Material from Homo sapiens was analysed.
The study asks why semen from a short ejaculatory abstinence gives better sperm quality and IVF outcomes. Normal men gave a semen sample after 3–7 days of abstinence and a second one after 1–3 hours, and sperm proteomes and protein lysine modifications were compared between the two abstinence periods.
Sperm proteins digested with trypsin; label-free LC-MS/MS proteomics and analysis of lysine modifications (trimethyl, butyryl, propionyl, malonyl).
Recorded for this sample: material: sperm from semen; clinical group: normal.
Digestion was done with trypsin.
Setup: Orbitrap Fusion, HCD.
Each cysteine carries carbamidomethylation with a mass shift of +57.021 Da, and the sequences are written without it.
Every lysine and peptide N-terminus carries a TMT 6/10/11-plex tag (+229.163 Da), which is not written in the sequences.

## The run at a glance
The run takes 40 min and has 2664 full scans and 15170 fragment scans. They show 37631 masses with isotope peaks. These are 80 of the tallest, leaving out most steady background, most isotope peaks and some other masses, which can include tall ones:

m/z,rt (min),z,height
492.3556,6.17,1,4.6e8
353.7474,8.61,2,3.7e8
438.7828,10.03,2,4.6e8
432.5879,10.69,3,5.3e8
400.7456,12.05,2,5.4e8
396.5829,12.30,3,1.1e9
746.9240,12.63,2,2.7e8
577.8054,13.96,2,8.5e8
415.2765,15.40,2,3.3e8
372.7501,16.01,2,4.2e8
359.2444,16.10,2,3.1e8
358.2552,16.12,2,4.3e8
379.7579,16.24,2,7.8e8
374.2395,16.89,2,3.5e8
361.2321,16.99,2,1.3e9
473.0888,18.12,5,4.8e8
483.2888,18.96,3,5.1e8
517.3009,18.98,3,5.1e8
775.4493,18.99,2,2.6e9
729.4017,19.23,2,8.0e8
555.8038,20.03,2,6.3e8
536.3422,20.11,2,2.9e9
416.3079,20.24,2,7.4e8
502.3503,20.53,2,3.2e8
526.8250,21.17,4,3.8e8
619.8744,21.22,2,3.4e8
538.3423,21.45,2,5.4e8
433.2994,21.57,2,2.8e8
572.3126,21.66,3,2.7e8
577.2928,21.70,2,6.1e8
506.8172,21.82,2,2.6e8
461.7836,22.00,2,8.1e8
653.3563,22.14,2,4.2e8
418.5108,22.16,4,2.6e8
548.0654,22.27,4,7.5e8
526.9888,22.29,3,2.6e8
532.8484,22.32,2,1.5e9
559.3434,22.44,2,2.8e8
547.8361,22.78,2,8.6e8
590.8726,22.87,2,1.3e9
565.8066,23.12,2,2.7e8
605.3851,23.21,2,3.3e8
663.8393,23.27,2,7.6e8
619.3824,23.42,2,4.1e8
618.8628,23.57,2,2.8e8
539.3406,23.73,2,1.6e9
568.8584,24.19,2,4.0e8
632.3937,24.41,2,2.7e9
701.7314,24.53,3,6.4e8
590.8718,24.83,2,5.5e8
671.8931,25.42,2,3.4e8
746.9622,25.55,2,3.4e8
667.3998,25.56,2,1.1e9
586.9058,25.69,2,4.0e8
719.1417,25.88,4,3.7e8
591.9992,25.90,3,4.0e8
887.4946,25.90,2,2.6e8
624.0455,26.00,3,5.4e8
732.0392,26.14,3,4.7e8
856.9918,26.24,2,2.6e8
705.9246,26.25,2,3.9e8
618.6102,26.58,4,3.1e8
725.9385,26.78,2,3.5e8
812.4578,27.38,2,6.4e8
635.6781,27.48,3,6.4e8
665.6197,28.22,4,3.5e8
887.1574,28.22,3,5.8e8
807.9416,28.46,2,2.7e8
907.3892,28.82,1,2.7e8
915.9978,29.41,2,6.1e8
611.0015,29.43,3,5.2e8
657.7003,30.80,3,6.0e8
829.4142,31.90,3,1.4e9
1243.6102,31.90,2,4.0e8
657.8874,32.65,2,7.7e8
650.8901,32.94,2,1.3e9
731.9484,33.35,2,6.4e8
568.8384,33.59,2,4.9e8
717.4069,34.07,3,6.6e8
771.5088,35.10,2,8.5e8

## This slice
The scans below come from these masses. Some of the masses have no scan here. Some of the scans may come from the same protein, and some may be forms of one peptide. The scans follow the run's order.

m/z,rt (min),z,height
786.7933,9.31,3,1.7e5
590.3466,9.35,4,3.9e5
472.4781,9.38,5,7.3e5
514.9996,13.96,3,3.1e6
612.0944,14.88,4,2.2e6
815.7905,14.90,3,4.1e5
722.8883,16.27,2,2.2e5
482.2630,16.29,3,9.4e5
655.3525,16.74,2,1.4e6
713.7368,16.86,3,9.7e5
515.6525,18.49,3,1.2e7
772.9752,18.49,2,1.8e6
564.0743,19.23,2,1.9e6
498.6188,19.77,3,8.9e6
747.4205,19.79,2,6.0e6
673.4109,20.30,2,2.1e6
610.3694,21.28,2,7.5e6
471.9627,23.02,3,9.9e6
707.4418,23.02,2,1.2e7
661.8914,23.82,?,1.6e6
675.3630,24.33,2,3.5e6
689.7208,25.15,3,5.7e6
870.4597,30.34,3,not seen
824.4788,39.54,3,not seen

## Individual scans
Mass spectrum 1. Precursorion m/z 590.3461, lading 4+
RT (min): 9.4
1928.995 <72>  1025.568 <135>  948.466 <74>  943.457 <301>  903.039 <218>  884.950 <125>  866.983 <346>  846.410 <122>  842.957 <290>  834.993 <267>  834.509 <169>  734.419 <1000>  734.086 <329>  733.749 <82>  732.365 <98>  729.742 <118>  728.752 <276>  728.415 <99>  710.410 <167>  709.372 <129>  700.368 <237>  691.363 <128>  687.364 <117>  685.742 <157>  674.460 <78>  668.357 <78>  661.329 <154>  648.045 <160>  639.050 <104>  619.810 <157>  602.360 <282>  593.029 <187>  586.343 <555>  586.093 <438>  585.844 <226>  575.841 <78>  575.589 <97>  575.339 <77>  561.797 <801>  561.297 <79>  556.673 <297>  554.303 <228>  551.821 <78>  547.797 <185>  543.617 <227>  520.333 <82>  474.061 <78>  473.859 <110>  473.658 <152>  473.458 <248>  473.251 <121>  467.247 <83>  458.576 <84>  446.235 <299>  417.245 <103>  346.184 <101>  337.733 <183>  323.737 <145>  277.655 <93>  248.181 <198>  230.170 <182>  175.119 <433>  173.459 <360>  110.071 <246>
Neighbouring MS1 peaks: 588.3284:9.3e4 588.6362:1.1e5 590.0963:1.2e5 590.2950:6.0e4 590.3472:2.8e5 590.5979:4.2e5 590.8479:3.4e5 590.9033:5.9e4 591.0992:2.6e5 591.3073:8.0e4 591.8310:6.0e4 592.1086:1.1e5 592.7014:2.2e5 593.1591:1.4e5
Likeliest peptide: SKPPKGQGAEHHLER
Confidence in the match: 99%
Source protein: Cilia- and flagella-associated protein 53 (CFAP53, Q96M91)
Fragment matches:
1928.995 <72> [n/a]  1025.568 <135> [n/a]  948.466 <74> [y8]  943.457 <301> [n/a]  903.039 <218> [b11++]  884.950 <125> [n/a]  866.983 <346> [n/a]  846.410 <122> [n/a]  842.957 <290> [y13++]  834.993 <267> [n/a]  834.509 <169> [b10++]  734.419 <1000> [n/a]  734.086 <329> [n/a]  733.749 <82> [n/a]  732.365 <98> [n/a]  729.742 <118> [n/a]  728.752 <276> [b14+++]  728.415 <99> [n/a]  710.410 <167> [n/a]  709.372 <129> [n/a]  700.368 <237> [n/a]  691.363 <128> [y5]  687.364 <117> [n/a]  685.742 <157> [b13+++]  674.460 <78> [b2]  668.357 <78> [n/a]  661.329 <154> [n/a]  648.045 <160> [b12+++]  639.050 <104> [n/a]  619.810 <157> [n/a]  602.360 <282> [b11+++]  593.029 <187> [n/a]  586.343 <555> [precursor-NH3++++ 13C]  586.093 <438> [precursor-NH3++++]  585.844 <226> [precursor-H2O++++]  575.841 <78> [n/a]  575.589 <97> [n/a]  575.339 <77> [n/a]  561.797 <801> [n/a]  561.297 <79> [n/a]  556.673 <297> [b10+++]  554.303 <228> [y4]  551.821 <78> [n/a]  547.797 <185> [n/a]  543.617 <227> [n/a]  520.333 <82> [n/a]  474.061 <78> [n/a]  473.859 <110> [n/a]  473.658 <152> [n/a]  473.458 <248> [n/a]  473.251 <121> [n/a]  467.247 <83> [n/a]  458.576 <84> [n/a]  446.235 <299> [n/a]  417.245 <103> [y3]  346.184 <101> [y5++]  337.733 <183> [b2++]  323.737 <145> [n/a]  277.655 <93> [y4++]  248.181 <198> [n/a]  230.170 <182> [tag ion]  175.119 <433> [y1]  173.459 <360> [n/a]  110.071 <246> [imm. H]

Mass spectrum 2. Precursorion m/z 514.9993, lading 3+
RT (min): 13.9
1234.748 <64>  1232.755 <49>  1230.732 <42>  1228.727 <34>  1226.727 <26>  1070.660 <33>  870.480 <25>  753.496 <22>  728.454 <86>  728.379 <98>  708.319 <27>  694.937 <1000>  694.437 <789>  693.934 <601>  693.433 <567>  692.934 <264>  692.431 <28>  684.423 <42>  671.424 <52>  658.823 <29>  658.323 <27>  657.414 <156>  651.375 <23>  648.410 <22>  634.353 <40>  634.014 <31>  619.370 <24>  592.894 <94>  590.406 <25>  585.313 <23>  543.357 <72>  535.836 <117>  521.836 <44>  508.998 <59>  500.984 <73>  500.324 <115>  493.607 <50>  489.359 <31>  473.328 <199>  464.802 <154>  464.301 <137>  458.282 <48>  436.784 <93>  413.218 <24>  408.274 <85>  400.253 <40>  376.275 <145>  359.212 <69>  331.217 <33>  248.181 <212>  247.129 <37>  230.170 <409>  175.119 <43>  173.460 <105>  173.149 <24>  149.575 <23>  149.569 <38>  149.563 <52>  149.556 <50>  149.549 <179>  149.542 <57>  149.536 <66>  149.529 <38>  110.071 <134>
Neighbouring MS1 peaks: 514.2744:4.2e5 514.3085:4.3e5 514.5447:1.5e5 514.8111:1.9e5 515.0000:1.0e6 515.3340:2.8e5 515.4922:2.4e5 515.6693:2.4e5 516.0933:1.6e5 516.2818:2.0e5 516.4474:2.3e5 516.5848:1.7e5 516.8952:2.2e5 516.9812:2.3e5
Likeliest peptide: EVKGPTPK
Confidence in the match: 99%
Source protein: Cilia- and flagella-associated protein 53 (CFAP53, Q96M91)
Fragment matches:
1234.748 <64> [n/a]  1232.755 <49> [n/a]  1230.732 <42> [n/a]  1228.727 <34> [n/a]  1226.727 <26> [n/a]  1070.660 <33> [b6]  870.480 <25> [n/a]  753.496 <22> [n/a]  728.454 <86> [y5]  728.379 <98> [n/a]  708.319 <27> [n/a]  694.937 <1000> [n/a]  694.437 <789> [n/a]  693.934 <601> [n/a]  693.433 <567> [n/a]  692.934 <264> [n/a]  692.431 <28> [n/a]  684.423 <42> [n/a]  671.424 <52> [y4]  658.823 <29> [n/a]  658.323 <27> [n/a]  657.414 <156> [n/a]  651.375 <23> [n/a]  648.410 <22> [n/a]  634.353 <40> [n/a]  634.014 <31> [n/a]  619.370 <24> [n/a]  592.894 <94> [y7++]  590.406 <25> [n/a]  585.313 <23> [n/a]  543.357 <72> [y6++]  535.836 <117> [b6++]  521.836 <44> [n/a]  508.998 <59> [precursor-H2O+++]  500.984 <73> [n/a]  500.324 <115> [n/a]  493.607 <50> [n/a]  489.359 <31> [n/a]  473.328 <199> [y2]  464.802 <154> [n/a]  464.301 <137> [n/a]  458.282 <48> [b2]  436.784 <93> [b4++]  413.218 <24> [n/a]  408.274 <85> [b3++]  400.253 <40> [n/a]  376.275 <145> [y1]  359.212 <69> [b1]  331.217 <33> [a1]  248.181 <212> [n/a]  247.129 <37> [n/a]  230.170 <409> [tag ion]  175.119 <43> [n/a]  173.460 <105> [n/a]  173.149 <24> [n/a]  149.575 <23> [n/a]  149.569 <38> [n/a]  149.563 <52> [n/a]  149.556 <50> [n/a]  149.549 <179> [n/a]  149.542 <57> [n/a]  149.536 <66> [n/a]  149.529 <38> [n/a]  110.071 <134> [n/a]

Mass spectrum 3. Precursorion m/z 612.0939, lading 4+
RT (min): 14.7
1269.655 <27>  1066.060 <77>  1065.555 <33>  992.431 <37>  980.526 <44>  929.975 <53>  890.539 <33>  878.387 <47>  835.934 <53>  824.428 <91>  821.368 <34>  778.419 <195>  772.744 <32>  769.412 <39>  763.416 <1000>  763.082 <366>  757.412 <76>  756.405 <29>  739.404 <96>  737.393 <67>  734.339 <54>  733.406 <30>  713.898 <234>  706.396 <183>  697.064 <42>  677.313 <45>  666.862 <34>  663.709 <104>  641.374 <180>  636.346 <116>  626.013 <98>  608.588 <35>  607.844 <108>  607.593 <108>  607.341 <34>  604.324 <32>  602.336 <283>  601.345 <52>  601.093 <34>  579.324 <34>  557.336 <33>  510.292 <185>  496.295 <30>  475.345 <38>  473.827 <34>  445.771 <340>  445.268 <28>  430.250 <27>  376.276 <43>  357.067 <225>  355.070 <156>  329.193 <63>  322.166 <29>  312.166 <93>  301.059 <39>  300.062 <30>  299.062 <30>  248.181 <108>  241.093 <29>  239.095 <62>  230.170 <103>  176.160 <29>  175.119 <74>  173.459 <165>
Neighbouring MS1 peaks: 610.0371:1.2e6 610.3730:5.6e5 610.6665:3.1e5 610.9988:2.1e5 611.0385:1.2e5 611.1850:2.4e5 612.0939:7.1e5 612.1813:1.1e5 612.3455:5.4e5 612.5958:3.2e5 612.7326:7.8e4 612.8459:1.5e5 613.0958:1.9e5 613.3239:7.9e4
Likeliest peptide: KSTDEPSEKDALQPGR
Confidence in the match: 99%
Source protein: Fructose-1,6-bisphosphatase 1 (FBP1, P09467)
Fragment matches:
1269.655 <27> [n/a]  1066.060 <77> [n/a]  1065.555 <33> [n/a]  992.431 <37> [n/a]  980.526 <44> [n/a]  929.975 <53> [y15++]  890.539 <33> [b4]  878.387 <47> [n/a]  835.934 <53> [y13++]  824.428 <91> [n/a]  821.368 <34> [n/a]  778.419 <195> [y12++]  772.744 <32> [n/a]  769.412 <39> [y12-H2O++]  763.416 <1000> [n/a]  763.082 <366> [n/a]  757.412 <76> [n/a]  756.405 <29> [y7]  739.404 <96> [n/a]  737.393 <67> [n/a]  734.339 <54> [n/a]  733.406 <30> [n/a]  713.898 <234> [y11++]  706.396 <183> [b13+++]  697.064 <42> [n/a]  677.313 <45> [n/a]  666.862 <34> [b8++]  663.709 <104> [b12+++]  641.374 <180> [y6]  636.346 <116> [n/a]  626.013 <98> [b11+++]  608.588 <35> [n/a]  607.844 <108> [precursor-NH3++++]  607.593 <108> [precursor-H2O++++]  607.341 <34> [n/a]  604.324 <32> [n/a]  602.336 <283> [b7++]  601.345 <52> [n/a]  601.093 <34> [n/a]  579.324 <34> [n/a]  557.336 <33> [y8++]  510.292 <185> [b5++]  496.295 <30> [n/a]  475.345 <38> [n/a]  473.827 <34> [n/a]  445.771 <340> [b4++]  445.268 <28> [n/a]  430.250 <27> [n/a]  376.276 <43> [n/a]  357.067 <225> [n/a]  355.070 <156> [n/a]  329.193 <63> [y3]  322.166 <29> [n/a]  312.166 <93> [y3-NH3]  301.059 <39> [n/a]  300.062 <30> [n/a]  299.062 <30> [n/a]  248.181 <108> [n/a]  241.093 <29> [n/a]  239.095 <62> [n/a]  230.170 <103> [tag ion]  176.160 <29> [n/a]  175.119 <74> [y1]  173.459 <165> [n/a]

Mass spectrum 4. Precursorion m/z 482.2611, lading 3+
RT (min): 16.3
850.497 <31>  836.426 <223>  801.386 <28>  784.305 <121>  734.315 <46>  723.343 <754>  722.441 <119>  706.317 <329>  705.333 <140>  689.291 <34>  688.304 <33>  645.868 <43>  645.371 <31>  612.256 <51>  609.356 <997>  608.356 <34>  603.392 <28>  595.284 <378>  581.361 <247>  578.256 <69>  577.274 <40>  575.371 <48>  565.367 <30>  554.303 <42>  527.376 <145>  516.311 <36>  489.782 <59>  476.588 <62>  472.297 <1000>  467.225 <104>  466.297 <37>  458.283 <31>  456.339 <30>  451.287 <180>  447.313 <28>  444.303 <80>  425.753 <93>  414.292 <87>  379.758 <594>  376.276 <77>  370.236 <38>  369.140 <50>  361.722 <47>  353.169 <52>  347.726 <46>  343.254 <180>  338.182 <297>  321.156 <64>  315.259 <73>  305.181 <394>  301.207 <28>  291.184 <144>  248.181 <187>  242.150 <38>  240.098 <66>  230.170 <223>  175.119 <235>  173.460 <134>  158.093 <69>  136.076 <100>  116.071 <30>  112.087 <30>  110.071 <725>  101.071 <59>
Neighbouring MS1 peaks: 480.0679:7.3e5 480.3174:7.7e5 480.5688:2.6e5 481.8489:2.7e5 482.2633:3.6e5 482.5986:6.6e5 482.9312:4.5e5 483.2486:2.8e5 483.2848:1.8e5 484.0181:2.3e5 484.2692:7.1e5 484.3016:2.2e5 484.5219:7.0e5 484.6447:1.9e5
Likeliest peptide: IEHIQQEYR
Confidence in the match: 90%
Source protein: Cilia- and flagella-associated protein 53 (CFAP53, Q96M91)
Fragment matches:
850.497 <31> [b5]  836.426 <223> [y6]  801.386 <28> [n/a]  784.305 <121> [n/a]  734.315 <46> [n/a]  723.343 <754> [y5]  722.441 <119> [b4]  706.317 <329> [y5-NH3]  705.333 <140> [y5-H2O]  689.291 <34> [n/a]  688.304 <33> [n/a]  645.868 <43> [n/a]  645.371 <31> [n/a]  612.256 <51> [n/a]  609.356 <997> [b3]  608.356 <34> [n/a]  603.392 <28> [n/a]  595.284 <378> [y4]  581.361 <247> [a3]  578.256 <69> [y4-NH3]  577.274 <40> [y4-H2O]  575.371 <48> [n/a]  565.367 <30> [n/a]  554.303 <42> [b7++]  527.376 <145> [n/a]  516.311 <36> [n/a]  489.782 <59> [b6++]  476.588 <62> [precursor-NH3+++]  472.297 <1000> [b2]  467.225 <104> [y3]  466.297 <37> [n/a]  458.283 <31> [n/a]  456.339 <30> [n/a]  451.287 <180> [n/a]  447.313 <28> [n/a]  444.303 <80> [a2]  425.753 <93> [b5++]  414.292 <87> [n/a]  379.758 <594> [n/a]  376.276 <77> [n/a]  370.236 <38> [n/a]  369.140 <50> [n/a]  361.722 <47> [b4++]  353.169 <52> [y5-H2O++]  347.726 <46> [n/a]  343.254 <180> [b1]  338.182 <297> [y2]  321.156 <64> [y2-NH3]  315.259 <73> [a1]  305.181 <394> [b3++]  301.207 <28> [n/a]  291.184 <144> [n/a]  248.181 <187> [n/a]  242.150 <38> [internal IQ]  240.098 <66> [n/a]  230.170 <223> [tag ion]  175.119 <235> [y1]  173.460 <134> [n/a]  158.093 <69> [y1-NH3]  136.076 <100> [imm. Y]  116.071 <30> [n/a]  112.087 <30> [imm. R-NH3]  110.071 <725> [imm. H]  101.071 <59> [imm. Q]

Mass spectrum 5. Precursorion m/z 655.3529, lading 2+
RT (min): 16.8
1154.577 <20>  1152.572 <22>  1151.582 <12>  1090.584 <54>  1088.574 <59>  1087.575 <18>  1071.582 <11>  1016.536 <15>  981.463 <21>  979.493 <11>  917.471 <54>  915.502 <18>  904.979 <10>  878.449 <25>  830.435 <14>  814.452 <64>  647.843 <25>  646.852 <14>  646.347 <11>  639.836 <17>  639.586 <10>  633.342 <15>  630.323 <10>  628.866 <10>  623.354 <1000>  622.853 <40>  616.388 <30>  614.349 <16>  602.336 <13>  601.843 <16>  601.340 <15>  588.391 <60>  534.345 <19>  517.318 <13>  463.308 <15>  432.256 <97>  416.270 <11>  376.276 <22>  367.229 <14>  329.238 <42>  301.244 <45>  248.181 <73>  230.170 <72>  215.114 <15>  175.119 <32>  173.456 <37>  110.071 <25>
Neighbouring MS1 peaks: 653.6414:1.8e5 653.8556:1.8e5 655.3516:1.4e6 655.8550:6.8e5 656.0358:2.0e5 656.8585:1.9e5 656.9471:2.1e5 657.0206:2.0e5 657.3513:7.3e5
Likeliest peptide: VSTVM[Oxidation]DTVGR
Confidence in the match: 99%
Source protein: Complex I assembly factor ACAD9, mitochondrial (ACAD9, Q9H845)
Fragment matches:
1154.577 <20> [n/a]  1152.572 <22> [n/a]  1151.582 <12> [n/a]  1090.584 <54> [n/a]  1088.574 <59> [n/a]  1087.575 <18> [n/a]  1071.582 <11> [b9-CH4SO]  1016.536 <15> [n/a]  981.463 <21> [y9]  979.493 <11> [b7]  917.471 <54> [y9-CH4SO]  915.502 <18> [b7-CH4SO]  904.979 <10> [n/a]  878.449 <25> [b6]  830.435 <14> [y8-CH4SO]  814.452 <64> [b6-CH4SO]  647.843 <25> [n/a]  646.852 <14> [precursor-H2O++ 13C]  646.347 <11> [precursor-H2O++]  639.836 <17> [n/a]  639.586 <10> [n/a]  633.342 <15> [n/a]  630.323 <10> [y6-CH4SO]  628.866 <10> [n/a]  623.354 <1000> [precursor-CH4SO++]  622.853 <40> [n/a]  616.388 <30> [b4]  614.349 <16> [n/a]  602.336 <13> [n/a]  601.843 <16> [n/a]  601.340 <15> [n/a]  588.391 <60> [a4]  534.345 <19> [n/a]  517.318 <13> [b3]  463.308 <15> [n/a]  432.256 <97> [y4]  416.270 <11> [b2]  376.276 <22> [n/a]  367.229 <14> [n/a]  329.238 <42> [b1]  301.244 <45> [a1]  248.181 <73> [n/a]  230.170 <72> [tag ion]  215.114 <15> [y2-NH3]  175.119 <32> [y1]  173.456 <37> [n/a]  110.071 <25> [n/a]

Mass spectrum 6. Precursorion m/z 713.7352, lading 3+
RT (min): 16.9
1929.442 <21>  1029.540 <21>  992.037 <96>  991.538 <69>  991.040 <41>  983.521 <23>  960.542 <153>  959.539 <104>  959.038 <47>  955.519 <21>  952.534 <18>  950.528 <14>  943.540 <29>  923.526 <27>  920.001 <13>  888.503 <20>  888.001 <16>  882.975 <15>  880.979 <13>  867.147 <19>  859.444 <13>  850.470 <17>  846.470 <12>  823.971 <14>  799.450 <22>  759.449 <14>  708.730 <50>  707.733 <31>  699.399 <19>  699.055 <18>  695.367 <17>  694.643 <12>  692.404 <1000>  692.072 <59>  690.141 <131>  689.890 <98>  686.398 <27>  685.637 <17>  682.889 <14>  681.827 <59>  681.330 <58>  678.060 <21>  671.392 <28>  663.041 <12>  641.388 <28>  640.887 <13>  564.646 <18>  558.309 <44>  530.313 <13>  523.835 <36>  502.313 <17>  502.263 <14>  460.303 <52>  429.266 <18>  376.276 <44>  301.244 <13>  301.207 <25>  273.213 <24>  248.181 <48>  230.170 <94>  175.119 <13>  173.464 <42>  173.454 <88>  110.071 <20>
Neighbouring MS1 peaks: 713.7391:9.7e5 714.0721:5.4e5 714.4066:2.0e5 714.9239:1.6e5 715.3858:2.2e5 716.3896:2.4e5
Likeliest peptide: AQELQTETM[Oxidation]KEK
Confidence in the match: 90%
Source protein: Coiled-coil domain-containing protein 39 (CCDC39, Q9UFE4)
Fragment matches:
1929.442 <21> [n/a]  1029.540 <21> [b7]  992.037 <96> [n/a]  991.538 <69> [n/a]  991.040 <41> [n/a]  983.521 <23> [n/a]  960.542 <153> [n/a]  959.539 <104> [n/a]  959.038 <47> [n/a]  955.519 <21> [n/a]  952.534 <18> [n/a]  950.528 <14> [n/a]  943.540 <29> [n/a]  923.526 <27> [n/a]  920.001 <13> [y11++]  888.503 <20> [y11-CH4SO++ 13C]  888.001 <16> [y11-CH4SO++]  882.975 <15> [n/a]  880.979 <13> [n/a]  867.147 <19> [n/a]  859.444 <13> [n/a]  850.470 <17> [n/a]  846.470 <12> [n/a]  823.971 <14> [n/a]  799.450 <22> [b5]  759.449 <14> [n/a]  708.730 <50> [n/a]  707.733 <31> [precursor-H2O+++]  699.399 <19> [n/a]  699.055 <18> [n/a]  695.367 <17> [n/a]  694.643 <12> [n/a]  692.404 <1000> [precursor-CH4SO+++]  692.072 <59> [n/a]  690.141 <131> [n/a]  689.890 <98> [n/a]  686.398 <27> [n/a]  685.637 <17> [n/a]  682.889 <14> [n/a]  681.827 <59> [n/a]  681.330 <58> [n/a]  678.060 <21> [n/a]  671.392 <28> [b4]  663.041 <12> [n/a]  641.388 <28> [n/a]  640.887 <13> [n/a]  564.646 <18> [n/a]  558.309 <44> [b3]  530.313 <13> [a3]  523.835 <36> [n/a]  502.313 <17> [n/a]  502.263 <14> [n/a]  460.303 <52> [n/a]  429.266 <18> [b2]  376.276 <44> [y1]  301.244 <13> [n/a]  301.207 <25> [b1]  273.213 <24> [a1]  248.181 <48> [n/a]  230.170 <94> [tag ion]  175.119 <13> [n/a]  173.464 <42> [n/a]  173.454 <88> [n/a]  110.071 <20> [n/a]

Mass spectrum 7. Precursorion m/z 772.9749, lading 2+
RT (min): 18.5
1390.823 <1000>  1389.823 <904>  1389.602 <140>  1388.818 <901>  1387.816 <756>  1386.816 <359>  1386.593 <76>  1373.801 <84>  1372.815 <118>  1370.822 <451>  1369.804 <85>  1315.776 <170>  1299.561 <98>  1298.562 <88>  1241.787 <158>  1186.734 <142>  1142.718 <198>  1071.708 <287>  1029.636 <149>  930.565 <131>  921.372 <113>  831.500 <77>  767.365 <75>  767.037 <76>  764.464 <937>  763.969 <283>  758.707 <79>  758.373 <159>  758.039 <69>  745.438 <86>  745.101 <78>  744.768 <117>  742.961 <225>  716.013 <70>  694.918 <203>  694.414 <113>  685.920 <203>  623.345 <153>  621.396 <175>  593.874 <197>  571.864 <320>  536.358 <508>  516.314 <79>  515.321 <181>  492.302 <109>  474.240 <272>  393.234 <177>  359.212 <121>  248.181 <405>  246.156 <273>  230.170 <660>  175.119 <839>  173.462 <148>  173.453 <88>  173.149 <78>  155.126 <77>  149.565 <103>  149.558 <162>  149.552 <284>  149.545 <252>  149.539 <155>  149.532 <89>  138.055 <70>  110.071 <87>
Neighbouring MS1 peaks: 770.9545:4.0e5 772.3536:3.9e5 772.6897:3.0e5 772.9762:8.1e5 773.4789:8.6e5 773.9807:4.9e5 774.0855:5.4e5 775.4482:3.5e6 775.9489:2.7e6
Likeliest peptide: EDKVVIVER
Confidence in the match: 99%
Source protein: Sperm-associated antigen 17 (SPAG17, Q6Q759)
Fragment matches:
1390.823 <1000> [n/a]  1389.823 <904> [n/a]  1389.602 <140> [n/a]  1388.818 <901> [n/a]  1387.816 <756> [n/a]  1386.816 <359> [n/a]  1386.593 <76> [n/a]  1373.801 <84> [n/a]  1372.815 <118> [n/a]  1370.822 <451> [b8]  1369.804 <85> [n/a]  1315.776 <170> [n/a]  1299.561 <98> [n/a]  1298.562 <88> [n/a]  1241.787 <158> [b7]  1186.734 <142> [y8]  1142.718 <198> [b6]  1071.708 <287> [y7]  1029.636 <149> [b5]  930.565 <131> [b4]  921.372 <113> [n/a]  831.500 <77> [b3]  767.365 <75> [n/a]  767.037 <76> [n/a]  764.464 <937> [precursor-NH3++]  763.969 <283> [precursor-H2O++]  758.707 <79> [n/a]  758.373 <159> [n/a]  758.039 <69> [n/a]  745.438 <86> [n/a]  745.101 <78> [n/a]  744.768 <117> [n/a]  742.961 <225> [n/a]  716.013 <70> [n/a]  694.918 <203> [n/a]  694.414 <113> [n/a]  685.920 <203> [b8++]  623.345 <153> [n/a]  621.396 <175> [b7++]  593.874 <197> [y8++]  571.864 <320> [b6++]  536.358 <508> [y7++]  516.314 <79> [y4]  515.321 <181> [b5++]  492.302 <109> [n/a]  474.240 <272> [b2]  393.234 <177> [n/a]  359.212 <121> [b1]  248.181 <405> [n/a]  246.156 <273> [n/a]  230.170 <660> [tag ion]  175.119 <839> [y1]  173.462 <148> [n/a]  173.453 <88> [n/a]  173.149 <78> [n/a]  155.126 <77> [n/a]  149.565 <103> [n/a]  149.558 <162> [n/a]  149.552 <284> [n/a]  149.545 <252> [n/a]  149.539 <155> [n/a]  149.532 <89> [n/a]  138.055 <70> [n/a]  110.071 <87> [n/a]

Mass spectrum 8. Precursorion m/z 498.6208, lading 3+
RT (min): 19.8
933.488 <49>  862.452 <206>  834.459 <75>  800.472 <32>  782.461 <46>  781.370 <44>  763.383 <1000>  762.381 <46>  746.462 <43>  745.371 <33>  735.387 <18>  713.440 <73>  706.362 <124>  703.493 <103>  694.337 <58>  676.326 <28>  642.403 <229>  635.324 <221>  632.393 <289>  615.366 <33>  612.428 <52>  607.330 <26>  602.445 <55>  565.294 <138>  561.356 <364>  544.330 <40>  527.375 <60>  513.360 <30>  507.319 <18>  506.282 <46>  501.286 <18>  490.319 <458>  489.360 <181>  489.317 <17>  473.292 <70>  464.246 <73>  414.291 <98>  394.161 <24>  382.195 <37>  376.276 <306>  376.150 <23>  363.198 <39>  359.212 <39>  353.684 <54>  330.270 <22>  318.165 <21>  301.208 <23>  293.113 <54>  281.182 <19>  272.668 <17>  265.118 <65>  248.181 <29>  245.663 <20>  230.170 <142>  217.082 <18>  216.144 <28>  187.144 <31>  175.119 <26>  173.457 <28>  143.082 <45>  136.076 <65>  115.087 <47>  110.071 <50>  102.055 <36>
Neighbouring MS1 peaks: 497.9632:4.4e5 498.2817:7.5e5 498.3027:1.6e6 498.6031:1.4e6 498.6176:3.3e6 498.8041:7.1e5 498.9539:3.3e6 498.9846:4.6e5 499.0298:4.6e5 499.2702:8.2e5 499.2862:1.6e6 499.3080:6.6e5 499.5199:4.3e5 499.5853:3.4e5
Likeliest peptide: EFEAGVAANK
Confidence in the match: 90%
Source protein: Cilia- and flagella-associated protein 53 (CFAP53, Q96M91)
Fragment matches:
933.488 <49> [b7]  862.452 <206> [b6]  834.459 <75> [a6]  800.472 <32> [n/a]  782.461 <46> [n/a]  781.370 <44> [n/a]  763.383 <1000> [b5]  762.381 <46> [n/a]  746.462 <43> [n/a]  745.371 <33> [b5-H2O]  735.387 <18> [a5]  713.440 <73> [n/a]  706.362 <124> [b4]  703.493 <103> [n/a]  694.337 <58> [n/a]  676.326 <28> [n/a]  642.403 <229> [n/a]  635.324 <221> [b3]  632.393 <289> [y4]  615.366 <33> [y4-NH3]  612.428 <52> [n/a]  607.330 <26> [a3]  602.445 <55> [n/a]  565.294 <138> [n/a]  561.356 <364> [y3]  544.330 <40> [y3-NH3]  527.375 <60> [n/a]  513.360 <30> [n/a]  507.319 <18> [n/a]  506.282 <46> [b2]  501.286 <18> [n/a]  490.319 <458> [y2]  489.360 <181> [n/a]  489.317 <17> [n/a]  473.292 <70> [y2-NH3]  464.246 <73> [n/a]  414.291 <98> [n/a]  394.161 <24> [n/a]  382.195 <37> [n/a]  376.276 <306> [y1]  376.150 <23> [n/a]  363.198 <39> [n/a]  359.212 <39> [b1]  353.684 <54> [n/a]  330.270 <22> [n/a]  318.165 <21> [n/a]  301.208 <23> [n/a]  293.113 <54> [n/a]  281.182 <19> [y3++]  272.668 <17> [y3-NH3++]  265.118 <65> [n/a]  248.181 <29> [n/a]  245.663 <20> [y2++]  230.170 <142> [tag ion]  217.082 <18> [n/a]  216.144 <28> [n/a]  187.144 <31> [n/a]  175.119 <26> [n/a]  173.457 <28> [n/a]  143.082 <45> [internal AA]  136.076 <65> [n/a]  115.087 <47> [internal AA-CO]  110.071 <50> [n/a]  102.055 <36> [imm. E]
Probably mixed in: ALLDASETTSTR (3+, m/z 498.61): y1 175.119, y3 363.198, b2 414.291, y4 464.246, b3 527.375, y5 565.294, b4 642.403, y6 694.337, b5 713.440, y7 781.370, b6 800.472

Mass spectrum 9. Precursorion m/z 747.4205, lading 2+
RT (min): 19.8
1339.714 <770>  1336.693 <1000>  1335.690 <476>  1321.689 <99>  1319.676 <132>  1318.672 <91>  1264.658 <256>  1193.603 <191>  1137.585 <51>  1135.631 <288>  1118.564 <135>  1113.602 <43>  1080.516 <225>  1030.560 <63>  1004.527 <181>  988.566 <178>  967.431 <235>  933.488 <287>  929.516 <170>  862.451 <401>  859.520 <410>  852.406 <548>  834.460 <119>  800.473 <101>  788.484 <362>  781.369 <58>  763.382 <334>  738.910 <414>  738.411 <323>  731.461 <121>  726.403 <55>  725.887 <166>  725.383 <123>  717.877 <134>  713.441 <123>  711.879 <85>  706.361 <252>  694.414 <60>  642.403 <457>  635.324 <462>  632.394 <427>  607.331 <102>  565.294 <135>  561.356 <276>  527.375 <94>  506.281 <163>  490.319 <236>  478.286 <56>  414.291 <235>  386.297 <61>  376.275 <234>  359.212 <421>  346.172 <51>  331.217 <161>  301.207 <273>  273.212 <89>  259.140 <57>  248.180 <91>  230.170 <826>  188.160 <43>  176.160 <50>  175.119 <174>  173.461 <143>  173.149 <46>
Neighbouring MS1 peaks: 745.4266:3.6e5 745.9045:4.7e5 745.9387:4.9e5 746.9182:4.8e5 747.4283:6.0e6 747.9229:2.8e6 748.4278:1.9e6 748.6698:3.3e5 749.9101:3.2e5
The same neutral mass as scan 8, in a different charge state and at about the same time. The peaks in common include that scan's b4, b5, b6, b7, y1, y2, y3 and y4.
Likeliest peptide: EFEAGVAANK
Confidence in the match: 99%
Source protein: Cilia- and flagella-associated protein 53 (CFAP53, Q96M91)
Fragment matches:
1339.714 <770> [n/a]  1336.693 <1000> [n/a]  1335.690 <476> [n/a]  1321.689 <99> [n/a]  1319.676 <132> [n/a]  1318.672 <91> [n/a]  1264.658 <256> [n/a]  1193.603 <191> [n/a]  1137.585 <51> [n/a]  1135.631 <288> [y9]  1118.564 <135> [b9]  1113.602 <43> [n/a]  1080.516 <225> [n/a]  1030.560 <63> [n/a]  1004.527 <181> [b8]  988.566 <178> [y8]  967.431 <235> [n/a]  933.488 <287> [b7]  929.516 <170> [n/a]  862.451 <401> [b6]  859.520 <410> [y7]  852.406 <548> [n/a]  834.460 <119> [a6]  800.473 <101> [n/a]  788.484 <362> [y6]  781.369 <58> [n/a]  763.382 <334> [b5]  738.910 <414> [precursor-NH3++]  738.411 <323> [precursor-H2O++]  731.461 <121> [y5]  726.403 <55> [n/a]  725.887 <166> [n/a]  725.383 <123> [n/a]  717.877 <134> [n/a]  713.441 <123> [n/a]  711.879 <85> [n/a]  706.361 <252> [b4]  694.414 <60> [n/a]  642.403 <457> [n/a]  635.324 <462> [b3]  632.394 <427> [y4]  607.331 <102> [a3]  565.294 <135> [n/a]  561.356 <276> [y3]  527.375 <94> [n/a]  506.281 <163> [b2]  490.319 <236> [y2]  478.286 <56> [a2]  414.291 <235> [n/a]  386.297 <61> [n/a]  376.275 <234> [y1]  359.212 <421> [b1]  346.172 <51> [n/a]  331.217 <161> [a1]  301.207 <273> [n/a]  273.212 <89> [n/a]  259.140 <57> [n/a]  248.180 <91> [n/a]  230.170 <826> [tag ion]  188.160 <43> [n/a]  176.160 <50> [n/a]  175.119 <174> [n/a]  173.461 <143> [n/a]  173.149 <46> [n/a]
Probably mixed in: ALLDASETTSTR (2+, m/z 747.41): y1 175.119, b2 414.291, b3 527.375, y5 565.294, b4 642.403, b5 713.441, y7 781.369, b6 800.473, y8 852.406, b7 929.516, y9 967.431, b8 1030.560, y10 1080.516, y11 1193.603

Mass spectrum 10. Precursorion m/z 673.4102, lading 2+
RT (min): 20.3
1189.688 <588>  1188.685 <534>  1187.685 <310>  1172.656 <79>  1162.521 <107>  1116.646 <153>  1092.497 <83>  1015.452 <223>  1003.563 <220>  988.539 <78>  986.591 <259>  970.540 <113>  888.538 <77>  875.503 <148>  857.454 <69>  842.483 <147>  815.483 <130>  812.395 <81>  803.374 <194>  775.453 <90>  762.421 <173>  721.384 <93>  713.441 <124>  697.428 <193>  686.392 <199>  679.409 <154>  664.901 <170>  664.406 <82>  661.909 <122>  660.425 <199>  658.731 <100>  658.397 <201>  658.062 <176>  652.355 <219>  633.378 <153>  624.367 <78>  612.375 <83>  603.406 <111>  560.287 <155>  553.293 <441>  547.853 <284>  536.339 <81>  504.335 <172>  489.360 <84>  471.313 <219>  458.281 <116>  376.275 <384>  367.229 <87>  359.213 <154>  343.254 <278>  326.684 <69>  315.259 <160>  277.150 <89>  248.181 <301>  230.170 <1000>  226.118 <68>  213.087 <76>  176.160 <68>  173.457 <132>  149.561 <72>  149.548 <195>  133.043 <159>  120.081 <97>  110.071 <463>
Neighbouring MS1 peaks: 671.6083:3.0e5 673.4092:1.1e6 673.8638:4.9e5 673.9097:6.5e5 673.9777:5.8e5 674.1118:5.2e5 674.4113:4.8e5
Likeliest peptide: IQLEEQK
Confidence in the match: 95%
Source protein: Coiled-coil domain-containing protein 39 (CCDC39, Q9UFE4) (or a close relative)
Fragment matches:
1189.688 <588> [n/a]  1188.685 <534> [n/a]  1187.685 <310> [n/a]  1172.656 <79> [n/a]  1162.521 <107> [n/a]  1116.646 <153> [n/a]  1092.497 <83> [n/a]  1015.452 <223> [n/a]  1003.563 <220> [y6]  988.539 <78> [n/a]  986.591 <259> [n/a]  970.540 <113> [b6]  888.538 <77> [n/a]  875.503 <148> [y5]  857.454 <69> [n/a]  842.483 <147> [b5]  815.483 <130> [n/a]  812.395 <81> [n/a]  803.374 <194> [n/a]  775.453 <90> [n/a]  762.421 <173> [y4]  721.384 <93> [n/a]  713.441 <124> [b4]  697.428 <193> [n/a]  686.392 <199> [n/a]  679.409 <154> [n/a]  664.901 <170> [precursor-NH3++]  664.406 <82> [precursor-H2O++]  661.909 <122> [n/a]  660.425 <199> [n/a]  658.731 <100> [n/a]  658.397 <201> [n/a]  658.062 <176> [n/a]  652.355 <219> [n/a]  633.378 <153> [y3]  624.367 <78> [n/a]  612.375 <83> [n/a]  603.406 <111> [n/a]  560.287 <155> [n/a]  553.293 <441> [n/a]  547.853 <284> [n/a]  536.339 <81> [n/a]  504.335 <172> [y2]  489.360 <84> [n/a]  471.313 <219> [b2]  458.281 <116> [n/a]  376.275 <384> [y1]  367.229 <87> [n/a]  359.213 <154> [n/a]  343.254 <278> [b1]  326.684 <69> [n/a]  315.259 <160> [a1]  277.150 <89> [n/a]  248.181 <301> [n/a]  230.170 <1000> [tag ion]  226.118 <68> [n/a]  213.087 <76> [n/a]  176.160 <68> [n/a]  173.457 <132> [n/a]  149.561 <72> [n/a]  149.548 <195> [n/a]  133.043 <159> [n/a]  120.081 <97> [n/a]  110.071 <463> [n/a]

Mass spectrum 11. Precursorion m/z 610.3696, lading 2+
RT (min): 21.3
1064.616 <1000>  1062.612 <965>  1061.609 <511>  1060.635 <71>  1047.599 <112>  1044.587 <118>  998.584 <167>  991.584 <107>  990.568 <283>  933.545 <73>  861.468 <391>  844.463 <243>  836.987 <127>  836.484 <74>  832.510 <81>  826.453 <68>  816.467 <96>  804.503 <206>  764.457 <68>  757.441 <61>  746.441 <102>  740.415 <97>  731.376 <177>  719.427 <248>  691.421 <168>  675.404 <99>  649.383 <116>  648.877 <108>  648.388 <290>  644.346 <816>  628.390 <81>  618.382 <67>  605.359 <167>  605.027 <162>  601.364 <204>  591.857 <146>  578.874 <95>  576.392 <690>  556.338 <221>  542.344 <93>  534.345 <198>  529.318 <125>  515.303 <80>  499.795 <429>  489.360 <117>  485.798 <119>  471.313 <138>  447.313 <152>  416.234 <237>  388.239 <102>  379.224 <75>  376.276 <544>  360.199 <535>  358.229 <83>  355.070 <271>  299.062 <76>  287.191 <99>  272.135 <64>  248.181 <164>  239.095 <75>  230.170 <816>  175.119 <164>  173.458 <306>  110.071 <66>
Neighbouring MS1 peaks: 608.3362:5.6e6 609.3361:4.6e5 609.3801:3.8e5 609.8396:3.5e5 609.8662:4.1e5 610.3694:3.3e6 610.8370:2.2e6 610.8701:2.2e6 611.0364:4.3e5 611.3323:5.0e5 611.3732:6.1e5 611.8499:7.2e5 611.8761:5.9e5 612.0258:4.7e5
Likeliest peptide: GELDSLK
Confidence in the match: 99%
Source protein: Coiled-coil domain-containing protein 39 (CCDC39, Q9UFE4) (or a close relative)
Fragment matches:
1064.616 <1000> [n/a]  1062.612 <965> [n/a]  1061.609 <511> [n/a]  1060.635 <71> [n/a]  1047.599 <112> [n/a]  1044.587 <118> [n/a]  998.584 <167> [n/a]  991.584 <107> [n/a]  990.568 <283> [n/a]  933.545 <73> [y6]  861.468 <391> [n/a]  844.463 <243> [b6]  836.987 <127> [n/a]  836.484 <74> [n/a]  832.510 <81> [n/a]  826.453 <68> [b6-H2O]  816.467 <96> [a6]  804.503 <206> [y5]  764.457 <68> [n/a]  757.441 <61> [n/a]  746.441 <102> [n/a]  740.415 <97> [n/a]  731.376 <177> [b5]  719.427 <248> [n/a]  691.421 <168> [y4]  675.404 <99> [n/a]  649.383 <116> [n/a]  648.877 <108> [n/a]  648.388 <290> [n/a]  644.346 <816> [b4]  628.390 <81> [n/a]  618.382 <67> [n/a]  605.359 <167> [n/a]  605.027 <162> [n/a]  601.364 <204> [precursor-H2O++]  591.857 <146> [n/a]  578.874 <95> [n/a]  576.392 <690> [y3]  556.338 <221> [n/a]  542.344 <93> [n/a]  534.345 <198> [n/a]  529.318 <125> [b3]  515.303 <80> [n/a]  499.795 <429> [n/a]  489.360 <117> [y2]  485.798 <119> [n/a]  471.313 <138> [n/a]  447.313 <152> [n/a]  416.234 <237> [b2]  388.239 <102> [a2]  379.224 <75> [n/a]  376.276 <544> [y1]  360.199 <535> [n/a]  358.229 <83> [n/a]  355.070 <271> [n/a]  299.062 <76> [n/a]  287.191 <99> [b1]  272.135 <64> [n/a]  248.181 <164> [n/a]  239.095 <75> [n/a]  230.170 <816> [tag ion]  175.119 <164> [n/a]  173.458 <306> [n/a]  110.071 <66> [n/a]

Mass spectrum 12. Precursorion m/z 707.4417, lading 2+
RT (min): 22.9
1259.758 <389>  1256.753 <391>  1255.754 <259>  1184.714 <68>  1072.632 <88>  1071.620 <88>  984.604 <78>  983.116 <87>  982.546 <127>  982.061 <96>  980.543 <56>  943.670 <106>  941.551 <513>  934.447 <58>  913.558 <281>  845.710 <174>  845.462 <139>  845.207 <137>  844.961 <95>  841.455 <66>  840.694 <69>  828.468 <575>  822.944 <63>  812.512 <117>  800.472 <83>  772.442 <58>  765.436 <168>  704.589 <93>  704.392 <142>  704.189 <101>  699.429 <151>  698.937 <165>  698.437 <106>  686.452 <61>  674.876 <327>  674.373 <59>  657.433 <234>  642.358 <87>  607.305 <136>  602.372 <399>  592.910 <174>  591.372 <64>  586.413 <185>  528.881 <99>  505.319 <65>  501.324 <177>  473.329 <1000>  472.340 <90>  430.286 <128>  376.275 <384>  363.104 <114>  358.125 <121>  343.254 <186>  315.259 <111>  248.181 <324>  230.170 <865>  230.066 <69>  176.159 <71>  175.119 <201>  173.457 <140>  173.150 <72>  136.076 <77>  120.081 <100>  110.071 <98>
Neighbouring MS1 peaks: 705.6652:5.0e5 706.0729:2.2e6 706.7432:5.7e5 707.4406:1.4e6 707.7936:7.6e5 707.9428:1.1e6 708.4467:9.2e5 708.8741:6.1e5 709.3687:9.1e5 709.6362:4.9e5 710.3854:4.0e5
Likeliest peptide: LSAPTIPEK
Confidence in the match: 99%
Source protein: Spermatogenesis-associated protein 32 (SPATA32, Q96LK8)
Fragment matches:
1259.758 <389> [n/a]  1256.753 <391> [n/a]  1255.754 <259> [n/a]  1184.714 <68> [n/a]  1072.632 <88> [y8 13C]  1071.620 <88> [y8]  984.604 <78> [n/a]  983.116 <87> [n/a]  982.546 <127> [n/a]  982.061 <96> [n/a]  980.543 <56> [n/a]  943.670 <106> [n/a]  941.551 <513> [n/a]  934.447 <58> [n/a]  913.558 <281> [y6]  845.710 <174> [n/a]  845.462 <139> [n/a]  845.207 <137> [n/a]  844.961 <95> [n/a]  841.455 <66> [n/a]  840.694 <69> [n/a]  828.468 <575> [n/a]  822.944 <63> [n/a]  812.512 <117> [b6]  800.472 <83> [n/a]  772.442 <58> [n/a]  765.436 <168> [n/a]  704.589 <93> [n/a]  704.392 <142> [n/a]  704.189 <101> [n/a]  699.429 <151> [b5]  698.937 <165> [precursor-H2O++ 13C]  698.437 <106> [precursor-H2O++]  686.452 <61> [n/a]  674.876 <327> [n/a]  674.373 <59> [n/a]  657.433 <234> [n/a]  642.358 <87> [n/a]  607.305 <136> [n/a]  602.372 <399> [y3]  592.910 <174> [n/a]  591.372 <64> [n/a]  586.413 <185> [n/a]  528.881 <99> [n/a]  505.319 <65> [y2]  501.324 <177> [b3]  473.329 <1000> [a3]  472.340 <90> [n/a]  430.286 <128> [b2]  376.275 <384> [y1]  363.104 <114> [n/a]  358.125 <121> [n/a]  343.254 <186> [b1]  315.259 <111> [a1]  248.181 <324> [n/a]  230.170 <865> [tag ion]  230.066 <69> [n/a]  176.159 <71> [n/a]  175.119 <201> [n/a]  173.457 <140> [n/a]  173.150 <72> [n/a]  136.076 <77> [n/a]  120.081 <100> [n/a]  110.071 <98> [n/a]

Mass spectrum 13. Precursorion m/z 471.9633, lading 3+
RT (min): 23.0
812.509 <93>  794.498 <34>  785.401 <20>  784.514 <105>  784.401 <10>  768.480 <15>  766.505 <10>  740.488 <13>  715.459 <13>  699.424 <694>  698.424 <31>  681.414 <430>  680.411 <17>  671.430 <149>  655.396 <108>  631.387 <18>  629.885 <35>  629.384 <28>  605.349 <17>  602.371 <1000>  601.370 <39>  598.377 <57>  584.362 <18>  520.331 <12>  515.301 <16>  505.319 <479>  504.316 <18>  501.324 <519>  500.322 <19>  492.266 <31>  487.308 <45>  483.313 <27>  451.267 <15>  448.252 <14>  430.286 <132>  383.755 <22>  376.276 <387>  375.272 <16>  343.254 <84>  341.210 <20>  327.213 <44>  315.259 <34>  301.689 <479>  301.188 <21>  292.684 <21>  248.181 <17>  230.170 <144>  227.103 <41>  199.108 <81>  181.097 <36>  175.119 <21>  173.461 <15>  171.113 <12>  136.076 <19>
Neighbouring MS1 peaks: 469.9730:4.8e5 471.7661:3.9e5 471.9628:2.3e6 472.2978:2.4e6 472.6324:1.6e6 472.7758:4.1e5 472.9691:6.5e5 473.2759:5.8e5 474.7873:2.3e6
Same neutral mass as scan 12, in a different charge state and at about the same time. Recurring here: that scan's b1, b2, b3, b5, b6, y1, y2 and y3.
Likeliest peptide: LSAPTIPEK
Confidence in the match: 99%
Source protein: Spermatogenesis-associated protein 32 (SPATA32, Q96LK8)
Fragment matches:
812.509 <93> [b6]  794.498 <34> [b6-H2O]  785.401 <20> [n/a]  784.514 <105> [a6]  784.401 <10> [n/a]  768.480 <15> [n/a]  766.505 <10> [n/a]  740.488 <13> [n/a]  715.459 <13> [y4]  699.424 <694> [b5]  698.424 <31> [y4-NH3]  681.414 <430> [b5-H2O]  680.411 <17> [n/a]  671.430 <149> [a5]  655.396 <108> [n/a]  631.387 <18> [n/a]  629.885 <35> [n/a]  629.384 <28> [n/a]  605.349 <17> [n/a]  602.371 <1000> [y3]  601.370 <39> [n/a]  598.377 <57> [b4]  584.362 <18> [y3-H2O]  520.331 <12> [n/a]  515.301 <16> [n/a]  505.319 <479> [y2]  504.316 <18> [n/a]  501.324 <519> [b3]  500.322 <19> [n/a]  492.266 <31> [n/a]  487.308 <45> [y2-H2O]  483.313 <27> [b3-H2O]  451.267 <15> [n/a]  448.252 <14> [n/a]  430.286 <132> [b2]  383.755 <22> [n/a]  376.276 <387> [y1]  375.272 <16> [n/a]  343.254 <84> [b1]  341.210 <20> [n/a]  327.213 <44> [n/a]  315.259 <34> [a1]  301.689 <479> [y3++]  301.188 <21> [n/a]  292.684 <21> [y3-H2O++]  248.181 <17> [n/a]  230.170 <144> [tag ion]  227.103 <41> [internal PE]  199.108 <81> [internal PT]  181.097 <36> [internal PT-H2O]  175.119 <21> [n/a]  173.461 <15> [n/a]  171.113 <12> [internal PT-CO]  136.076 <19> [n/a]

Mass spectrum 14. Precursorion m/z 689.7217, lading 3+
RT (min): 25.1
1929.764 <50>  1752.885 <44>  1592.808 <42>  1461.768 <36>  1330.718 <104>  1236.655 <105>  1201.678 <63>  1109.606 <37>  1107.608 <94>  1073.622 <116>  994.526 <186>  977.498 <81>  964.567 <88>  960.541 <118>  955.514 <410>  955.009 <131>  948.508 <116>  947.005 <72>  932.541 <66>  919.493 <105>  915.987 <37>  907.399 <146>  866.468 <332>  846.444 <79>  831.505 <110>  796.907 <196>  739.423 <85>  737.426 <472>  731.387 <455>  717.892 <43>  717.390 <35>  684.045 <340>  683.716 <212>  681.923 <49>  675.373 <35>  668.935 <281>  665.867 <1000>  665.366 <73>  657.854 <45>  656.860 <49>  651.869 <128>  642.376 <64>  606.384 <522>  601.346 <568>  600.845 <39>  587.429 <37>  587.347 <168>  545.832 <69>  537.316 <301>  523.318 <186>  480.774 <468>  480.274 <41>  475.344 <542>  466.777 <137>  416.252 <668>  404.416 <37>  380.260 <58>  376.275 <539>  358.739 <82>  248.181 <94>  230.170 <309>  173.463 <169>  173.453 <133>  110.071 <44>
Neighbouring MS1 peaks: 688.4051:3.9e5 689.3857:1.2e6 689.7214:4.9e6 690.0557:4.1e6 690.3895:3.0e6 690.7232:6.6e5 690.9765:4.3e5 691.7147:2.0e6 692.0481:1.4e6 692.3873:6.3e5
Likeliest peptide: KEDELQEMMVK
Confidence in the match: 99%
Source protein: Sperm-associated antigen 17 (SPAG17, Q6Q759)
Fragment matches:
1929.764 <50> [n/a]  1752.885 <44> [n/a]  1592.808 <42> [b9]  1461.768 <36> [b8]  1330.718 <104> [b7]  1236.655 <105> [y8]  1201.678 <63> [b6]  1109.606 <37> [n/a]  1107.608 <94> [y7]  1073.622 <116> [b5]  994.526 <186> [y6]  977.498 <81> [y6-NH3]  964.567 <88> [n/a]  960.541 <118> [b4]  955.514 <410> [n/a]  955.009 <131> [n/a]  948.508 <116> [n/a]  947.005 <72> [n/a]  932.541 <66> [a4]  919.493 <105> [n/a]  915.987 <37> [n/a]  907.399 <146> [n/a]  866.468 <332> [y5]  846.444 <79> [b10++]  831.505 <110> [b3]  796.907 <196> [b9++]  739.423 <85> [n/a]  737.426 <472> [y4]  731.387 <455> [b8++]  717.892 <43> [n/a]  717.390 <35> [n/a]  684.045 <340> [precursor-NH3+++]  683.716 <212> [precursor-H2O+++]  681.923 <49> [n/a]  675.373 <35> [n/a]  668.935 <281> [n/a]  665.867 <1000> [b7++]  665.366 <73> [n/a]  657.854 <45> [n/a]  656.860 <49> [b7-H2O++]  651.869 <128> [n/a]  642.376 <64> [n/a]  606.384 <522> [y3]  601.346 <568> [b6++]  600.845 <39> [n/a]  587.429 <37> [b1]  587.347 <168> [n/a]  545.832 <69> [n/a]  537.316 <301> [b5++]  523.318 <186> [n/a]  480.774 <468> [b4++]  480.274 <41> [n/a]  475.344 <542> [y2]  466.777 <137> [n/a]  416.252 <668> [b3++]  404.416 <37> [n/a]  380.260 <58> [n/a]  376.275 <539> [y1]  358.739 <82> [b2++]  248.181 <94> [n/a]  230.170 <309> [tag ion]  173.463 <169> [n/a]  173.453 <133> [n/a]  110.071 <44> [n/a]

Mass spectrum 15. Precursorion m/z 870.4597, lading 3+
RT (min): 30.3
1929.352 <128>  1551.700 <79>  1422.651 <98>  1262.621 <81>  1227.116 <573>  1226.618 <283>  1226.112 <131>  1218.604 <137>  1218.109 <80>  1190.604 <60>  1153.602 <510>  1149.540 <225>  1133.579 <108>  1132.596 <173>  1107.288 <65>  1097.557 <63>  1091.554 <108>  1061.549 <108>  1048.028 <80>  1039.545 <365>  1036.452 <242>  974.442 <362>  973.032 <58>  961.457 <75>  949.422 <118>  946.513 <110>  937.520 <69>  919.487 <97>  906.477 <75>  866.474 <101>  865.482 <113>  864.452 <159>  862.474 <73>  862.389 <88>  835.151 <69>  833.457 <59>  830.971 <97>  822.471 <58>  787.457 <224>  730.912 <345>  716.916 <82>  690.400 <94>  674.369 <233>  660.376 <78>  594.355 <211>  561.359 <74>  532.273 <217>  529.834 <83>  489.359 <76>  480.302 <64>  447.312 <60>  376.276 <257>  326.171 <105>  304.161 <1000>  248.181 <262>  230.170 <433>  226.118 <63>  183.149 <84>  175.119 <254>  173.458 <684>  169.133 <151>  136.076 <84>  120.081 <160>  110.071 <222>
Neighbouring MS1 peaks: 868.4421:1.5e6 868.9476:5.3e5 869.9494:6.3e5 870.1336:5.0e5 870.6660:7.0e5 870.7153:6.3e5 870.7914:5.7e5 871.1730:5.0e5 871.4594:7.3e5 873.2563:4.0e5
Likeliest peptide: GEVSKVECILSSGSADLDER
Confidence in the match: 99%
Source protein: Putative ankyrin repeat domain-containing protein 26-like protein (ANKRD26P1, Q6NSI1)
Fragment matches:
1929.352 <128> [n/a]  1551.700 <79> [y14]  1422.651 <98> [y13]  1262.621 <81> [y12]  1227.116 <573> [n/a]  1226.618 <283> [n/a]  1226.112 <131> [n/a]  1218.604 <137> [n/a]  1218.109 <80> [n/a]  1190.604 <60> [n/a]  1153.602 <510> [b18++]  1149.540 <225> [y11]  1133.579 <108> [n/a]  1132.596 <173> [n/a]  1107.288 <65> [n/a]  1097.557 <63> [y18++]  1091.554 <108> [n/a]  1061.549 <108> [n/a]  1048.028 <80> [y17++]  1039.545 <365> [b16++]  1036.452 <242> [y10]  974.442 <362> [n/a]  973.032 <58> [b15-H2O++]  961.457 <75> [n/a]  949.422 <118> [y9]  946.513 <110> [b14++]  937.520 <69> [n/a]  919.487 <97> [n/a]  906.477 <75> [n/a]  866.474 <101> [n/a]  865.482 <113> [b12-H2O++]  864.452 <159> [precursor-H2O+++]  862.474 <73> [n/a]  862.389 <88> [y8]  835.151 <69> [n/a]  833.457 <59> [n/a]  830.971 <97> [b11++]  822.471 <58> [n/a]  787.457 <224> [b10++]  730.912 <345> [b9++]  716.916 <82> [n/a]  690.400 <94> [n/a]  674.369 <233> [b8++]  660.376 <78> [n/a]  594.355 <211> [b7++]  561.359 <74> [n/a]  532.273 <217> [y4]  529.834 <83> [b6++]  489.359 <76> [n/a]  480.302 <64> [b5++]  447.312 <60> [n/a]  376.276 <257> [n/a]  326.171 <105> [n/a]  304.161 <1000> [y2]  248.181 <262> [n/a]  230.170 <433> [tag ion]  226.118 <63> [n/a]  183.149 <84> [n/a]  175.119 <254> [y1]  173.458 <684> [n/a]  169.133 <151> [n/a]  136.076 <84> [n/a]  120.081 <160> [n/a]  110.071 <222> [n/a]

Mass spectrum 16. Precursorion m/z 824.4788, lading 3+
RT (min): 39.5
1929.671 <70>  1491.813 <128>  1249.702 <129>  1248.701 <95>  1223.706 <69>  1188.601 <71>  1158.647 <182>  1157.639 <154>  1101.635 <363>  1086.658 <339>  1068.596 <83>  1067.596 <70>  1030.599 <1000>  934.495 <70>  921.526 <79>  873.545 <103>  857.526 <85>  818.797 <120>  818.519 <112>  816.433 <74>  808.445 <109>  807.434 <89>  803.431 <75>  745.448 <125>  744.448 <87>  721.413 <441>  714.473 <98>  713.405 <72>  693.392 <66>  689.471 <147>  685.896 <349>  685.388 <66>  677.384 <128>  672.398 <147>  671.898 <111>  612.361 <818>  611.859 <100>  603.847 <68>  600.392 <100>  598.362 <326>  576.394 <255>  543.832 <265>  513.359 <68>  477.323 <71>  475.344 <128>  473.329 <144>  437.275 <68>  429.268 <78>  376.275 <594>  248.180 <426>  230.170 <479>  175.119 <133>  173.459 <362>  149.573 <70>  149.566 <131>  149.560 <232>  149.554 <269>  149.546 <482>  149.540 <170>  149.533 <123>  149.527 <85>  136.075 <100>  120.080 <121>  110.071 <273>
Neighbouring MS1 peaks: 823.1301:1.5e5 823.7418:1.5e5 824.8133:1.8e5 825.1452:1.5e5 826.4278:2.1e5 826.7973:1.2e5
Likeliest peptide: no confident match

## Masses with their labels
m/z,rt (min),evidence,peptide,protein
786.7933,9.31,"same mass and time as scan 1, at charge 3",SKPPKGQGAEHHLER,CFAP53
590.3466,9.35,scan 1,SKPPKGQGAEHHLER,CFAP53
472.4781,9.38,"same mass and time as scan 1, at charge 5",SKPPKGQGAEHHLER,CFAP53
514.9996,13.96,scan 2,EVKGPTPK,CFAP53
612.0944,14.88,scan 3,KSTDEPSEKDALQPGR,FBP1
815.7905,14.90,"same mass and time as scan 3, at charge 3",KSTDEPSEKDALQPGR,FBP1
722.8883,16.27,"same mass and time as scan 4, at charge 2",IEHIQQEYR,CFAP53
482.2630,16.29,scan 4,IEHIQQEYR,CFAP53
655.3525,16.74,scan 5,VSTVM[Oxidation]DTVGR,ACAD9
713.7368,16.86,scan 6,AQELQTETM[Oxidation]KEK,CCDC39
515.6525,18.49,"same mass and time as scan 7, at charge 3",EDKVVIVER,SPAG17
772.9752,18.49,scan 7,EDKVVIVER,SPAG17
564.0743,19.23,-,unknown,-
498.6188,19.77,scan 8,EFEAGVAANK,CFAP53
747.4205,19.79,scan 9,EFEAGVAANK,CFAP53
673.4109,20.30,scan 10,IQLEEQK,CCDC39 (or a close relative)
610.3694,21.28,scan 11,GELDSLK,CCDC39 (or a close relative)
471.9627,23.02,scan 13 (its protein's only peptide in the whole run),LSAPTIPEK,SPATA32 (rests on one peptide)
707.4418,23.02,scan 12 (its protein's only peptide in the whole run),LSAPTIPEK,SPATA32 (rests on one peptide)
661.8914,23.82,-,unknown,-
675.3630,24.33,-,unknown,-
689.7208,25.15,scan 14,KEDELQEMMVK,SPAG17
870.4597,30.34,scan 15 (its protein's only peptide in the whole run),GEVSKVECILSSGSADLDER,ANKRD26P1 (rests on one peptide)
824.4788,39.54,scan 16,unknown,-

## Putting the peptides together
- Scans 1, 2, 4, 8 and 9: 4 peptides of Cilia- and flagella-associated protein 53 (CFAP53, Q96M91). These scans cover residues 12-19, 25-39, 296-304 and 472-481 of its 514 residues.
- Scans 6, 10 and 11: 3 peptides of Coiled-coil domain-containing protein 39 (CCDC39, Q9UFE4). These scans cover residues 309-315, 406-417 and 727-733 of its 941 residues. 2 of the peptides could also come from a close relative.
- Scans 7 and 14: 2 peptides of Sperm-associated antigen 17 (SPAG17, Q6Q759). These scans cover residues 1435-1443 and 1796-1806 of its 2223 residues.